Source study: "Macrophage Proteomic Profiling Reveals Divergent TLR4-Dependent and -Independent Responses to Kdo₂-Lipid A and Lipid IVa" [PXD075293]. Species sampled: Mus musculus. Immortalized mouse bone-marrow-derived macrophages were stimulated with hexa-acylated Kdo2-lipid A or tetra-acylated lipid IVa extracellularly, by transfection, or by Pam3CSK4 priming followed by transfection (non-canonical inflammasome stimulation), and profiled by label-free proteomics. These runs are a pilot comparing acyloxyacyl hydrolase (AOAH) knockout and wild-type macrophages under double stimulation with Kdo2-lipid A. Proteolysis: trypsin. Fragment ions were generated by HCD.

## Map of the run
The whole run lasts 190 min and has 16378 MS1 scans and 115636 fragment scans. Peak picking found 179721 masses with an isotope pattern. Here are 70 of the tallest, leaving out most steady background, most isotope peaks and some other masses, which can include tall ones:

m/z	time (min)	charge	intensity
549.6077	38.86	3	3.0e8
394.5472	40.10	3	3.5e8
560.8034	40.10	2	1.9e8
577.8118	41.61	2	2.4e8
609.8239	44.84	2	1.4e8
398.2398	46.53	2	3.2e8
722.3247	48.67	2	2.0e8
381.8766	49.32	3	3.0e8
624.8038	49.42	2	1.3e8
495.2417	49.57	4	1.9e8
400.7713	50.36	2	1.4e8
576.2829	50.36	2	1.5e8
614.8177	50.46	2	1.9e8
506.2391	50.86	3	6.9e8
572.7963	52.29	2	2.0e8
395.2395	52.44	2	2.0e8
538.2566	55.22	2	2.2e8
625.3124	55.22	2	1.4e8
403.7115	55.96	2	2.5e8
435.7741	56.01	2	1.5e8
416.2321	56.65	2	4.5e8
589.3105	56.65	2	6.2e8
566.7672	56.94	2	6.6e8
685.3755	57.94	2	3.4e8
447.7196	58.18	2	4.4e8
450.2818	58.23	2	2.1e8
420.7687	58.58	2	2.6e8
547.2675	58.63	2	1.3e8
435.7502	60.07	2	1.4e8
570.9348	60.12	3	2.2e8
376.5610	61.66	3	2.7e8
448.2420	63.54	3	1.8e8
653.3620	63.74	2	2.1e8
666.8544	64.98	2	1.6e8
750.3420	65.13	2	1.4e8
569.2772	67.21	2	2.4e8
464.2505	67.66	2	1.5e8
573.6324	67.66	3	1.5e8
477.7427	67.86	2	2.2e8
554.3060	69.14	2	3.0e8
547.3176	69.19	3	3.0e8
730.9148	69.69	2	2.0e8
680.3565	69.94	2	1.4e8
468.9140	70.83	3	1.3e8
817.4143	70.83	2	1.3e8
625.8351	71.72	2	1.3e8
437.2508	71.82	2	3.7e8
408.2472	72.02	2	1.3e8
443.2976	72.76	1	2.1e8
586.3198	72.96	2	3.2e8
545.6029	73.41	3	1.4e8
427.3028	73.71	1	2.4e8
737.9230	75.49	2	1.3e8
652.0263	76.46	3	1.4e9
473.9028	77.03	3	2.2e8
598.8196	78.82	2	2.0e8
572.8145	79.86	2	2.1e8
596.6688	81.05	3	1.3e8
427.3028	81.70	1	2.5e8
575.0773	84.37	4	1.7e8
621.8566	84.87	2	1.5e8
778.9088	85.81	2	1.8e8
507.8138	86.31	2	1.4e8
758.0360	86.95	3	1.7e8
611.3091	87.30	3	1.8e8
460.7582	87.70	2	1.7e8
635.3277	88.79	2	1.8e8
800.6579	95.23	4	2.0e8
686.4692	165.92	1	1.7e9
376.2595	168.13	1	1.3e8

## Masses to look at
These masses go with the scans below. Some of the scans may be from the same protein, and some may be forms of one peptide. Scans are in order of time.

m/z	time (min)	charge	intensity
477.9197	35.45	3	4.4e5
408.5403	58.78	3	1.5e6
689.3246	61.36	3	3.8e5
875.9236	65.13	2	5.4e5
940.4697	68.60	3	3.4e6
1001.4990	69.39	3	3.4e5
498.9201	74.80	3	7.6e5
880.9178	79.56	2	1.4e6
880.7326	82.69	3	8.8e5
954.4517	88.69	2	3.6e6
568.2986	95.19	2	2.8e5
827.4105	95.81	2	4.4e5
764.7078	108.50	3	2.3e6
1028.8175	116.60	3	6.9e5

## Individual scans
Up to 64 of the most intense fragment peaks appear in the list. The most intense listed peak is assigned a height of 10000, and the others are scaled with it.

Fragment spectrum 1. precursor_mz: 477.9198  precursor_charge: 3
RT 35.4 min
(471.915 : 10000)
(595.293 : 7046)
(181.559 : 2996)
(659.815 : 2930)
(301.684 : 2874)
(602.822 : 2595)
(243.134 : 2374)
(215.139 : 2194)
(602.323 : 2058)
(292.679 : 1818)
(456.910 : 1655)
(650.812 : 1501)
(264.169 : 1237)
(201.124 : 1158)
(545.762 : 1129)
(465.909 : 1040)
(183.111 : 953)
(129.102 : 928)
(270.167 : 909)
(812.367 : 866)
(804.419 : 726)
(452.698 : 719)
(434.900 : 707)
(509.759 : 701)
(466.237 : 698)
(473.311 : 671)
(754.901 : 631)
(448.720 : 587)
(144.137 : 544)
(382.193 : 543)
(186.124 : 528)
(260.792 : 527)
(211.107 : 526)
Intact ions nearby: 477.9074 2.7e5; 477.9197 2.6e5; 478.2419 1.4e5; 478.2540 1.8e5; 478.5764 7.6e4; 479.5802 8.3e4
Fragment matches:
| m/z | ion |
|---|---|
| 473.311 | y3 |
| 301.684 | y4++ |
| 804.419 | y6 |
| 509.759 | y8++ |
| 602.323 | y10++ |
| 292.679 | y4-H2O++ |
| 211.107 | b2-H2O |
| 812.367 | b8-H2O |
| 201.124 | a2 |
| 471.915 | prec-H2O+++ |
| 602.822 | y10++ 13C |
Plausible peptides:
* EVGKDVSDEK(+57.02)LR (confidence 0.35)
* anything else (confidence 0.65)
From: Citrate synthase, mitochondrial (Cs, Q9CZU6), if the peptide is right

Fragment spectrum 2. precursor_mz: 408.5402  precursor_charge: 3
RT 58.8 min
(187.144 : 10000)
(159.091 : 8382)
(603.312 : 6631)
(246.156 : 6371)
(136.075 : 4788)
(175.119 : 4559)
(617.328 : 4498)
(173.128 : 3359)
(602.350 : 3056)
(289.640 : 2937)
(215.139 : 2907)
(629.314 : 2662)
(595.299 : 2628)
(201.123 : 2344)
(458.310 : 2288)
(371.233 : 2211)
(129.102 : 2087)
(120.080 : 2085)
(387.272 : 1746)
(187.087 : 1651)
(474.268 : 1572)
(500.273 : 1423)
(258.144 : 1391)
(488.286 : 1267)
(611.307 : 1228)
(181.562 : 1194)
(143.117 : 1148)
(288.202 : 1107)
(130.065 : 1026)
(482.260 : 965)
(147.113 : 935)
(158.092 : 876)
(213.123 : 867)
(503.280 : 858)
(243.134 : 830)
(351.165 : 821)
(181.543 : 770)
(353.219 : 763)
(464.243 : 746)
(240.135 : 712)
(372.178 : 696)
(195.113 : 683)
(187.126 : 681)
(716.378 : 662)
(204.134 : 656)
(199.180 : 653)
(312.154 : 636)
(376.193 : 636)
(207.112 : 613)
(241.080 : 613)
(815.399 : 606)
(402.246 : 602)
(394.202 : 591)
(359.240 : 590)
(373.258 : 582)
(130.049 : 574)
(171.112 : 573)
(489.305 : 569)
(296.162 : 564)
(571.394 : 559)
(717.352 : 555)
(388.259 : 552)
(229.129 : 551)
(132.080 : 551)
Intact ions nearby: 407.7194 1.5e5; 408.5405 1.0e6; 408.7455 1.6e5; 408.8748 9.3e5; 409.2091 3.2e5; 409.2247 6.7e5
Fragment matches:
| m/z | ion |
|---|---|
| 175.119 | y1 |
| 246.156 | y2 |
| 595.299 | y4 |
| 258.144 | b2 |
| 371.233 | b3 |
| 500.273 | b4 |
| 629.314 | b5 |
| 815.399 | b6 |
| 158.092 | y1-NH3 |
| 229.129 | y2-NH3 |
| 289.640 | y4-NH3++ |
| 240.135 | b2-H2O |
| 353.219 | b3-H2O |
| 482.260 | b4-H2O |
| 611.307 | b5-H2O |
| 372.178 | internal-ELE |
| 136.075 | imm(Y) |
| 159.091 | imm(W) |
Plausible peptides:
* KELEEWYAR (confidence 0.99)
From: Clathrin light chain A (Clta, O08585)

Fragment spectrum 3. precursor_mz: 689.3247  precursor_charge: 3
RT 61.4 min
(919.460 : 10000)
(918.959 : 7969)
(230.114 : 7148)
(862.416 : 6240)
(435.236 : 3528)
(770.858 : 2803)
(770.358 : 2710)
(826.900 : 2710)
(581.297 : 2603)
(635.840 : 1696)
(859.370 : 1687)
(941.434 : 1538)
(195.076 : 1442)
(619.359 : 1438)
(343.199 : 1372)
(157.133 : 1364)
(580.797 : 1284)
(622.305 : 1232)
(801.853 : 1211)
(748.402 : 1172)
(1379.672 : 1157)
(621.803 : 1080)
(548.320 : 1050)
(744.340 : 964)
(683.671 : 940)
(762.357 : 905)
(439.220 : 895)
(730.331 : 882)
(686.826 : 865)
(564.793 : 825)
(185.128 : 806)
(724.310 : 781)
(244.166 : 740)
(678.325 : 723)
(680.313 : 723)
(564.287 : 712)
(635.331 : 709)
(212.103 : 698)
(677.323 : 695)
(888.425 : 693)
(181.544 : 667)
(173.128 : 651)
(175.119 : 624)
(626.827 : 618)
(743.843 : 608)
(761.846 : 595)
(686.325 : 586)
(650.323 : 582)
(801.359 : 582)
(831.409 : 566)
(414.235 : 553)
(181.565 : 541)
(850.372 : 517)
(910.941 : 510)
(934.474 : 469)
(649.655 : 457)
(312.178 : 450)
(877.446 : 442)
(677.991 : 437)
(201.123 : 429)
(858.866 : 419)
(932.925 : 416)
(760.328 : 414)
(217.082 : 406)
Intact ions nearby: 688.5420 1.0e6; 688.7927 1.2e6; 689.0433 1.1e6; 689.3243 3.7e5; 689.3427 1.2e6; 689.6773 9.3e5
Fragment matches:
| m/z | ion |
|---|---|
| 175.119 | y1 |
| 435.236 | y3 |
| 548.320 | y4 |
| 619.359 | y5 |
| 748.402 | y6 |
| 877.446 | y7 |
| 439.220 | y7++ |
| 934.474 | y8 |
| 941.434 | y16++ |
| 185.128 | b2 |
| 724.310 | b13++ |
| 932.925 | y16-NH3++ |
| 770.358 | b7-NH3 |
| 157.133 | a2 |
| 244.166 | a3 |
Plausible peptides:
* ALSEEKEEESGEEALPYR (confidence 0.90)
From: SAM domain-containing protein SAMSN-1 (Samsn1, P57725)

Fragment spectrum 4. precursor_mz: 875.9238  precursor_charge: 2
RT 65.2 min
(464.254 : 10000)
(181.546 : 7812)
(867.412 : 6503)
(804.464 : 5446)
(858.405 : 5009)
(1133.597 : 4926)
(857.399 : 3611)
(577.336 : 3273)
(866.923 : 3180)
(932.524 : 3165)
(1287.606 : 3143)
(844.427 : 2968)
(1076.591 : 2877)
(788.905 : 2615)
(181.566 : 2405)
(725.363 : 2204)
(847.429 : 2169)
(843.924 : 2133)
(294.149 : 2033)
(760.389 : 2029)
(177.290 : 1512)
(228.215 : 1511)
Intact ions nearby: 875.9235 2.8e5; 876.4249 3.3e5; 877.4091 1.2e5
Fragment matches:
| m/z | ion |
|---|---|
| 294.149 | y2 |
| 464.254 | y4 |
| 577.336 | y5 |
| 804.464 | y8 |
| 932.524 | y10 |
| 1076.591 | y12 |
| 1133.597 | y13 |
| 760.389 | y19++ |
| 788.905 | y20++ |
| 1287.606 | b18 |
| 843.924 | prec-CH4SO++ |
| 866.923 | prec-H2O++ |
| 867.412 | prec-NH3++ |
| 844.427 | prec-CH4SO++ 13C |
Plausible peptides:
* SSGAGGGGSGGSGAGGLIGLM(+15.99)K (confidence 0.90)
From: E3 ubiquitin-protein ligase CBL (Cbl, P22682)

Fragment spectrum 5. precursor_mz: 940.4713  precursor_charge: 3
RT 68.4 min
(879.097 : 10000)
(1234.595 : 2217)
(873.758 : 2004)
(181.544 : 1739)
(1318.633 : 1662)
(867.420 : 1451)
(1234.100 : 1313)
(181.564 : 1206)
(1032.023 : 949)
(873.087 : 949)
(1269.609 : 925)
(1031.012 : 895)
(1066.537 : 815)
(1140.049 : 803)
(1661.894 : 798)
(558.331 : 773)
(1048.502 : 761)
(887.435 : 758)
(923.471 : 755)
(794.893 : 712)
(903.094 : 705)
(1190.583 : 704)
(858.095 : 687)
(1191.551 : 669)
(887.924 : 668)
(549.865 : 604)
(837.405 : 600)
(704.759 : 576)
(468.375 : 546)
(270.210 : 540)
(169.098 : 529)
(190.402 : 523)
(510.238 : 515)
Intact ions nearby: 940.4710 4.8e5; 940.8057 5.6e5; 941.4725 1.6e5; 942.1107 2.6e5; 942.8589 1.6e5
Fragment matches:
| m/z | ion |
|---|---|
| 558.331 | y5 |
| 1048.502 | y9 |
| 923.471 | y17++ |
| 1031.012 | y19++ |
| 1066.537 | y20++ |
| 1140.049 | y21++ |
| 1190.583 | y22++ |
| 1234.100 | y23++ |
| 1269.609 | y24++ |
| 879.097 | y25+++ |
| 1234.595 | y23++ 13C |
Plausible peptides:
* LAPASTM(+15.99)ASQRPVSSTGINFDNPSVQK (confidence 0.90)
From: Nuclear receptor coactivator 5 (Ncoa5, Q91W39)

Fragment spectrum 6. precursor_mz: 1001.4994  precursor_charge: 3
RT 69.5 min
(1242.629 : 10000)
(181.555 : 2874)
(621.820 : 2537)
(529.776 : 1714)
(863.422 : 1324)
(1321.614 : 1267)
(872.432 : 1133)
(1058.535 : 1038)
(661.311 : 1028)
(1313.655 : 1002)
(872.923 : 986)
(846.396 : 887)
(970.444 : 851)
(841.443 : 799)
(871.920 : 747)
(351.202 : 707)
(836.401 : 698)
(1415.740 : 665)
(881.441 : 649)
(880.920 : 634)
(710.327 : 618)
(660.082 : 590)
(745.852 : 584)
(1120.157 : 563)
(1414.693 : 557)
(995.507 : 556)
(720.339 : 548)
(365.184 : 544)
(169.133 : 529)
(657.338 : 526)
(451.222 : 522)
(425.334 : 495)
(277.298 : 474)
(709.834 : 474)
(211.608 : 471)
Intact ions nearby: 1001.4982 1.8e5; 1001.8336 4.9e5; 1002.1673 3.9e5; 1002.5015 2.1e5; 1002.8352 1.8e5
Fragment matches:
| m/z | ion |
|---|---|
| 720.339 | y6 |
| 1058.535 | y9 |
| 529.776 | y9++ |
| 1242.629 | y11 |
| 621.820 | y11++ |
| 1313.655 | y12 |
| 657.338 | y12++ |
| 1414.693 | y13 |
| 841.443 | y16++ |
| 1321.614 | b14 |
| 661.311 | b14++ |
| 709.834 | b15++ |
| 880.920 | b19++ |
| 836.401 | b18-H2O++ |
| 871.920 | b19-H2O++ |
| 872.432 | b19-NH3++ |
| 995.507 | prec-H2O+++ |
Plausible peptides:
* KASSYQQGGGATANPVATAPSPQLSSEIER (confidence 0.60)
* anything else (confidence 0.40)
From: E3 ubiquitin-protein ligase CBL (Cbl, P22682), if the peptide is right

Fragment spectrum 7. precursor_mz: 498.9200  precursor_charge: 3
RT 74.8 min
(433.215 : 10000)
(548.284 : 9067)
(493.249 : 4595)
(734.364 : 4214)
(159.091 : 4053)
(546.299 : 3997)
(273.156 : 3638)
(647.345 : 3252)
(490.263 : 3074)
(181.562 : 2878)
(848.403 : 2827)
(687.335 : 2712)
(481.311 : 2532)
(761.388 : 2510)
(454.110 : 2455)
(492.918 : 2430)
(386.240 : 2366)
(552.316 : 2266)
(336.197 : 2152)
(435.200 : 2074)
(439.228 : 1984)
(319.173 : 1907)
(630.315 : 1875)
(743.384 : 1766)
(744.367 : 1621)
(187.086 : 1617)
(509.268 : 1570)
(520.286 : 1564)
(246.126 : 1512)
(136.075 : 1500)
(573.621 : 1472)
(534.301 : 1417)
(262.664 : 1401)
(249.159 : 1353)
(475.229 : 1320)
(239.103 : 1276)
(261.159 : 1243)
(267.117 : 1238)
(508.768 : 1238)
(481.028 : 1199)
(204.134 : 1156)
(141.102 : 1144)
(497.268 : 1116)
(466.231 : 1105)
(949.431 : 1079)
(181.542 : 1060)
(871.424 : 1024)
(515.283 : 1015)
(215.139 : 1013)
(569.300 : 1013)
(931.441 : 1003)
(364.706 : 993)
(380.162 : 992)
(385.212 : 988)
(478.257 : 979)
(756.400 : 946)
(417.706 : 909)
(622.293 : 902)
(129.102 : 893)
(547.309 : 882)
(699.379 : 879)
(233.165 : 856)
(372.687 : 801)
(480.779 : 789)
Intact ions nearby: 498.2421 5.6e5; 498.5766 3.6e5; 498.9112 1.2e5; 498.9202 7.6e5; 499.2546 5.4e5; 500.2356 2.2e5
Fragment matches:
| m/z | ion |
|---|---|
| 319.173 | y3 |
| 433.215 | y4 |
| 546.299 | y5 |
| 647.345 | y6 |
| 761.388 | y7 |
| 435.200 | b3 |
| 548.284 | b4 |
| 734.364 | b5 |
| 848.403 | b6 |
| 475.229 | b7++ |
| 630.315 | y6-NH3 |
| 743.384 | y7-H2O |
| 744.367 | y7-NH3 |
| 372.687 | y7-NH3++ |
| 931.441 | b7-H2O |
| 466.231 | b7-H2O++ |
| 520.286 | a4 |
| 492.918 | prec-H2O+++ |
| 493.249 | prec-NH3+++ |
| 215.139 | internal-TL |
| 136.075 | imm(Y) |
| 159.091 | imm(W) |
Plausible peptides:
* RDYIWNTLNSGR (confidence 0.99)
From: Citrate synthase, mitochondrial (Cs, Q9CZU6)

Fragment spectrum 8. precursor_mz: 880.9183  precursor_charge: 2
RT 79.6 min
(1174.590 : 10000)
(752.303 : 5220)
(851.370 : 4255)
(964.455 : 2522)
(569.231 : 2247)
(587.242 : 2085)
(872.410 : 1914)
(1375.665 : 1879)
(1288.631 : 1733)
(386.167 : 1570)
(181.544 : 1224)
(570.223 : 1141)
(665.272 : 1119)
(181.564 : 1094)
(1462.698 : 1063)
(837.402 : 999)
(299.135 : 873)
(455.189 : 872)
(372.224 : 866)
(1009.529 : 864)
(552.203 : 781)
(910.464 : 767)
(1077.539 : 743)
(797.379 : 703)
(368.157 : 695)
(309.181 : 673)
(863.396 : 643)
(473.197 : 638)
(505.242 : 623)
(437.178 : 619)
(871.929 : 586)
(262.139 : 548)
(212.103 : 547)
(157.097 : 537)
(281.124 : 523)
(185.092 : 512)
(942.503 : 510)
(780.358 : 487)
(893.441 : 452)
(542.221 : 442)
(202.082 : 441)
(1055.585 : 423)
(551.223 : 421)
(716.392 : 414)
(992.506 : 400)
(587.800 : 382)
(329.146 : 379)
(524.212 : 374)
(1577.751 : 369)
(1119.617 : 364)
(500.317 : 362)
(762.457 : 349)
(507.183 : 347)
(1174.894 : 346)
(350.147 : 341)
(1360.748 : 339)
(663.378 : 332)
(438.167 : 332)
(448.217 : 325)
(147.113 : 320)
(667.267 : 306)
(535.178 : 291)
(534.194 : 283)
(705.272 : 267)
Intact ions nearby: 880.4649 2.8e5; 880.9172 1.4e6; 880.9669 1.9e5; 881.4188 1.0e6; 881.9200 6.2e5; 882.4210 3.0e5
Fragment matches:
| m/z | ion |
|---|---|
| 147.113 | y1 |
| 262.139 | y2 |
| 448.217 | y3 |
| 505.242 | y4 |
| 665.272 | y5 |
| 752.303 | y6 |
| 851.370 | y7 |
| 964.455 | y8 |
| 1077.539 | y9 |
| 1174.590 | y10 |
| 587.800 | y10++ |
| 1288.631 | y11 |
| 1375.665 | y12 |
| 1462.698 | y13 |
| 837.402 | y15++ |
| 185.092 | b2 |
| 299.135 | b3 |
| 386.167 | b4 |
| 473.197 | b5 |
| 587.242 | b6 |
| 797.379 | b8 |
| 910.464 | b9 |
| 1009.529 | b10 |
| 281.124 | b3-H2O |
| 368.157 | b4-H2O |
| 455.189 | b5-H2O |
| 569.231 | b6-H2O |
| 667.267 | b7-NH3 |
| 780.358 | b8-NH3 |
| 893.441 | b9-NH3 |
| 992.506 | b10-NH3 |
| 157.097 | a2 |
| 872.410 | prec-NH3++ |
| 202.082 | internal-NS |
| 212.103 | internal-PN |
Plausible peptides:
* SPNSSNPIIVSC(+57.02)GWDK (confidence 0.99)
From: Small ribosomal subunit protein RACK1 (Rack1, P68040)

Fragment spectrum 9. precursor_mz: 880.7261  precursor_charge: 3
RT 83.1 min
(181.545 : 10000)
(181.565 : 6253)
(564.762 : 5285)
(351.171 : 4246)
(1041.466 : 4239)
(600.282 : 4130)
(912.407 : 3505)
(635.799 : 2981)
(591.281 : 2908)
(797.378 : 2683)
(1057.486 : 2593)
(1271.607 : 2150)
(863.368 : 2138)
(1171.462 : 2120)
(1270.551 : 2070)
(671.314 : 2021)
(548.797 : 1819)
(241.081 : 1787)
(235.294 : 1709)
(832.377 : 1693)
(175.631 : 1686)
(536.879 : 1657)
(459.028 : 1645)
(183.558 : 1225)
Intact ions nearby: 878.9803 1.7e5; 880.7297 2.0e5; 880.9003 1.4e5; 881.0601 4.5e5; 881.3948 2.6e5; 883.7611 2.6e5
Fragment matches:
| m/z | ion |
|---|---|
| 351.171 | y3 |
| 797.378 | y7 |
| 912.407 | y8 |
| 1041.466 | y9 |
| 1057.486 | b9 |
| 564.762 | b10++ |
| 600.282 | b11++ |
| 635.799 | b12++ |
| 671.314 | b13++ |
| 591.281 | b11-H2O++ |
Plausible peptides:
* LREEEVDADAAAAEEEDGEFLGM(+15.99)K (confidence 0.90)
From: Protein YIPF3 (Yipf3, Q3UDR8)

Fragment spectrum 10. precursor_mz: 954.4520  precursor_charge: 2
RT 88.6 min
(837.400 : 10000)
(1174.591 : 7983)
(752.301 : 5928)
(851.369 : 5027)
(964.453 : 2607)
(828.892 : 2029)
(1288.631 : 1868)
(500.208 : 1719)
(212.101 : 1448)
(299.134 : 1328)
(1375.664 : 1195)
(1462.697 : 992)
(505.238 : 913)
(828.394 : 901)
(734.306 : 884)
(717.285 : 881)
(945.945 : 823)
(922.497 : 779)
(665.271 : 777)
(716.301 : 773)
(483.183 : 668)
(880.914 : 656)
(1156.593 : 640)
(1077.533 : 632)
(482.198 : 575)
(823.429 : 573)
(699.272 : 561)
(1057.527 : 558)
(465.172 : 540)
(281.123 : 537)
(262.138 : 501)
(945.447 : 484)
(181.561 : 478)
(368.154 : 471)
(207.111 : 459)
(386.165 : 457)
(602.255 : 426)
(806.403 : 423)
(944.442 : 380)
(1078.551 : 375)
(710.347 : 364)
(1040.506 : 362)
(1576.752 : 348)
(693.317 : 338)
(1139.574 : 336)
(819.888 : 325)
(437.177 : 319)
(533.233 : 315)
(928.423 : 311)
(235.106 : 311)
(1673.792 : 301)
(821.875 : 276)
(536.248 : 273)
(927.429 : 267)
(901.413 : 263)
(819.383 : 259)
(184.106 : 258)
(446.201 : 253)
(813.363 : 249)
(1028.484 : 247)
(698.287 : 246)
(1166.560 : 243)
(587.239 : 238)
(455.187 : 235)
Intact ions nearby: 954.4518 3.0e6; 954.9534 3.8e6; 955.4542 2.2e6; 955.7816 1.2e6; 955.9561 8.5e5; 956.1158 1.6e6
Relative to scan 8, the neutral mass is about 147.07 Da heavier. The peaks in common include that scan's y7, y8, y9, y10, y11, y12, y13 and y15++. Shifted by that mass: scan 8's b3 to 446.201 (b4 here), b4 to 533.233 (b5 here), b6 to 734.306 (b7 here), b8 to 944.442 (b9 here), b9 to 1057.527 (b10 here).
Fragment matches:
| m/z | ion |
|---|---|
| 262.138 | y2 |
| 505.238 | y4 |
| 665.271 | y5 |
| 752.301 | y6 |
| 851.369 | y7 |
| 964.453 | y8 |
| 1077.533 | y9 |
| 1174.591 | y10 |
| 1288.631 | y11 |
| 1375.664 | y12 |
| 1462.697 | y13 |
| 1576.752 | y14 |
| 1673.792 | y15 |
| 837.400 | y15++ |
| 880.914 | y16++ |
| 235.106 | b2 |
| 446.201 | b4 |
| 533.233 | b5 |
| 734.306 | b7 |
| 944.442 | b9 |
| 1057.527 | b10 |
| 1156.593 | b11 |
| 828.394 | y15-H2O++ |
| 828.892 | y15-NH3++ |
| 602.255 | b6-H2O |
| 716.301 | b7-H2O |
| 717.285 | b7-NH3 |
| 1040.506 | b10-NH3 |
| 1139.574 | b11-NH3 |
| 207.111 | a2 |
| 945.447 | prec-H2O++ |
| 945.945 | prec-NH3++ |
| 184.106 | internal-PN-CO |
| 212.101 | internal-PN |
| 281.123 | internal-SPN-H2O |
| 299.134 | internal-SPN |
| 386.165 | internal-SPNS |
| 500.208 | internal-PNSSN |
Plausible peptides:
* FSPNSSNPIIVSC(+57.02)GWDK (confidence 0.99)
From: Small ribosomal subunit protein RACK1 (Rack1, P68040)

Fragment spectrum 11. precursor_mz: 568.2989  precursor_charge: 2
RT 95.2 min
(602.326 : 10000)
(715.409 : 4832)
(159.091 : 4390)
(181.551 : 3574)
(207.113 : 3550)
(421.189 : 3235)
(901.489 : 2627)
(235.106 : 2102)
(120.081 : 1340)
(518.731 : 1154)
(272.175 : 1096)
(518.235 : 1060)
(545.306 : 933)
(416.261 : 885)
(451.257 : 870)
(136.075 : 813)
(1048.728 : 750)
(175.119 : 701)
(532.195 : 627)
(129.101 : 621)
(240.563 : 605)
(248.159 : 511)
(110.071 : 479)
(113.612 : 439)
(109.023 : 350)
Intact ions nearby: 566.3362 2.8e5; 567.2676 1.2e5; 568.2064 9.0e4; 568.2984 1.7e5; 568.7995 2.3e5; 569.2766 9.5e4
Fragment matches:
| m/z | ion |
|---|---|
| 175.119 | y1 |
| 416.261 | y3 |
| 545.306 | y4 |
| 602.326 | y5 |
| 715.409 | y6 |
| 901.489 | y7 |
| 235.106 | b2 |
| 421.189 | b3 |
| 207.113 | a2 |
| 120.081 | imm(F) |
| 159.091 | imm(W) |
Plausible peptides:
* SFWLGELQR (confidence 0.99)
From: Transportin-3 (Tnpo3, Q6P2B1)

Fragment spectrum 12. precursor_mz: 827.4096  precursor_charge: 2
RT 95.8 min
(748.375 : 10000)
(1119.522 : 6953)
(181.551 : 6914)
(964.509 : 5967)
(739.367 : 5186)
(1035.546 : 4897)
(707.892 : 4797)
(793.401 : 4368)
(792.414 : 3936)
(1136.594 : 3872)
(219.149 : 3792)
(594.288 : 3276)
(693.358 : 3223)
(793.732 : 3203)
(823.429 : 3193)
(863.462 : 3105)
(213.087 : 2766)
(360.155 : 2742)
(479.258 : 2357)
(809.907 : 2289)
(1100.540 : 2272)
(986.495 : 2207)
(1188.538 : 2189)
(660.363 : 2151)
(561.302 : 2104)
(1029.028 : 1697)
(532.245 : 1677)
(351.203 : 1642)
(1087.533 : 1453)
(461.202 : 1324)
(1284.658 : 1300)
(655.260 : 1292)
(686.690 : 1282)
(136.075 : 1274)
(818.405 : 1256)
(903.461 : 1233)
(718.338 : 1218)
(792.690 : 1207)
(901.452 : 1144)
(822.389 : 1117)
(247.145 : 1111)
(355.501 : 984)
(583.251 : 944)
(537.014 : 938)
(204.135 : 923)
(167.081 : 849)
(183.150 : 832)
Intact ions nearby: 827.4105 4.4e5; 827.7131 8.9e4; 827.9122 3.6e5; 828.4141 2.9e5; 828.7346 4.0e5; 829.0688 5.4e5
Fragment matches: none made
Plausible peptides: no confident match

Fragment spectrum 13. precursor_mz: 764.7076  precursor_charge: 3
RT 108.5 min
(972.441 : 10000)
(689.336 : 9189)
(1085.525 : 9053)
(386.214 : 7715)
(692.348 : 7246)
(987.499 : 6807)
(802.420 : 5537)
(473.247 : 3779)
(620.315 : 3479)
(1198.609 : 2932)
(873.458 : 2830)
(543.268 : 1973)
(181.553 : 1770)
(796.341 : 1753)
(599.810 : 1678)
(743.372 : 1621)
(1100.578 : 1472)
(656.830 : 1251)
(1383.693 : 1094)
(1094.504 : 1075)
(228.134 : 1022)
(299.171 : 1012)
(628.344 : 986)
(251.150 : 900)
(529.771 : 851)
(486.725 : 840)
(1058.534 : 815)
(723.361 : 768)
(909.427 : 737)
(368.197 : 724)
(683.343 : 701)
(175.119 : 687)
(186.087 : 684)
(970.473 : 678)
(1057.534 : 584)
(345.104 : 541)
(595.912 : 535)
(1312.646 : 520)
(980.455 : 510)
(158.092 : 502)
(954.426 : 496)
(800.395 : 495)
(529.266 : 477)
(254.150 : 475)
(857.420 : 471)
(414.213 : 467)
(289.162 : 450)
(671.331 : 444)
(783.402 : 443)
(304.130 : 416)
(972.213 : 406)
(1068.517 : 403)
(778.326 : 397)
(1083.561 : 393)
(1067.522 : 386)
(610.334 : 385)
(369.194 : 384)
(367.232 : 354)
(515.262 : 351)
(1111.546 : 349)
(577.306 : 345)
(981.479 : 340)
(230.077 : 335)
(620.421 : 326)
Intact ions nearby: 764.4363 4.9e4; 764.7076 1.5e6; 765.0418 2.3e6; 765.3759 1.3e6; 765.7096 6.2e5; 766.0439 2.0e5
Fragment matches: none made
Plausible peptides: not identified

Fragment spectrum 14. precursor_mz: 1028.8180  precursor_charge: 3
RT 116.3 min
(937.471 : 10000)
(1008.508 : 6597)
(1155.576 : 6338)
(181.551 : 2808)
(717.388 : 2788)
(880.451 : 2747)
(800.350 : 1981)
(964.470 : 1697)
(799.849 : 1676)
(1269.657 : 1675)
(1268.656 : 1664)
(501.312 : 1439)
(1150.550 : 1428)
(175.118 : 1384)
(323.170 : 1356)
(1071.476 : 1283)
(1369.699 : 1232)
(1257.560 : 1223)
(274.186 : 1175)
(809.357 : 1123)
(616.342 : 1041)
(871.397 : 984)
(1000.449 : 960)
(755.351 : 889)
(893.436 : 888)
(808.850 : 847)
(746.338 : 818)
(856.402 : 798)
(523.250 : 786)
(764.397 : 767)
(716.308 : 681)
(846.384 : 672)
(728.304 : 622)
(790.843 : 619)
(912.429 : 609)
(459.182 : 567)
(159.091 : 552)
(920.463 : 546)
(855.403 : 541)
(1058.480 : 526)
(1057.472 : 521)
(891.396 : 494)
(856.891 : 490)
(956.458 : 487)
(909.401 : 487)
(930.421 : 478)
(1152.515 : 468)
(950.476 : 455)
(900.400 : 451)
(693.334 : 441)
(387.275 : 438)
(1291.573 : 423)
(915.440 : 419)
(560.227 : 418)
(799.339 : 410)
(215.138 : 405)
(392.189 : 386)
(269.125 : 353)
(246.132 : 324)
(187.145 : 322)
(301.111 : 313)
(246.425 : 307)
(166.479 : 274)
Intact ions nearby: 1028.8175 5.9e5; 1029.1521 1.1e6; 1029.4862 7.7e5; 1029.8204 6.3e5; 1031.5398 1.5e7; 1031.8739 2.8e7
Fragment matches:
| m/z | ion |
|---|---|
| 175.118 | y1 |
| 274.186 | y2 |
| 387.275 | y3 |
| 501.312 | y4 |
| 616.342 | y5 |
| 717.388 | y6 |
| 880.451 | y7 |
| 937.471 | y8 |
| 1008.508 | y9 |
| 1155.576 | y10 |
| 1268.656 | y11 |
| 1369.699 | y12 |
| 1000.449 | b9 |
| 1071.476 | b10 |
| 1257.560 | b11 |
| 187.145 | internal-TL-CO |
| 215.138 | internal-TL |
| 301.111 | internal-DGQ |
| 159.091 | imm(W) |
| 1269.657 | y11 13C |
Plausible peptides:
* AEP(+15.99)PQC(+57.02)TSLAWSADGQTLFAGYTDNLVR (confidence 0.25)
* AEPP(+15.99)QC(+57.02)TSLAWSADGQTLFAGYTDNLVR (confidence 0.25)
* AEPPQC(+57.02)TSLAW(+15.99)SADGQTLFAGYTDNLVR (confidence 0.05)
* anything else (confidence 0.45)
From: Small ribosomal subunit protein RACK1 (Rack1, P68040), if the peptide is right

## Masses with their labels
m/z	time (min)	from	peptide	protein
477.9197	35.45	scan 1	EVGKDVSDEK(+57.02)LR (only a guess)	Cs, if the peptide is right
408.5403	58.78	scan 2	KELEEWYAR	Clta
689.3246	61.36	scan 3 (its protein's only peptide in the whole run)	ALSEEKEEESGEEALPYR	Samsn1 (rests on one peptide)
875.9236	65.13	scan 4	SSGAGGGGSGGSGAGGLIGLM(+15.99)K	Cbl
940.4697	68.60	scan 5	LAPASTM(+15.99)ASQRPVSSTGINFDNPSVQK	Ncoa5
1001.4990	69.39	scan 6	KASSYQQGGGATANPVATAPSPQLSSEIER (uncertain)	Cbl, if the peptide is right
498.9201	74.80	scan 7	RDYIWNTLNSGR	Cs
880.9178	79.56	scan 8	SPNSSNPIIVSC(+57.02)GWDK	Rack1
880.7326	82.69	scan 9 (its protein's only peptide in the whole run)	LREEEVDADAAAAEEEDGEFLGM(+15.99)K	Yipf3 (rests on one peptide)
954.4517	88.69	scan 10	FSPNSSNPIIVSC(+57.02)GWDK	Rack1
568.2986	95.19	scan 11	SFWLGELQR	Tnpo3
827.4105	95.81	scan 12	not assigned	-
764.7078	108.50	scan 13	not assigned	-
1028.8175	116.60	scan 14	AEP(+15.99)PQC(+57.02)TSLAWSADGQTLFAGYTDNLVR (only a guess)	Rack1, if the peptide is right

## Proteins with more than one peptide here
- Scans 8 and 10: 2 peptides of Small ribosomal subunit protein RACK1 (Rack1, P68040). These scans cover residues 156-172 of its 317 residues. Scan 14 may belong here too.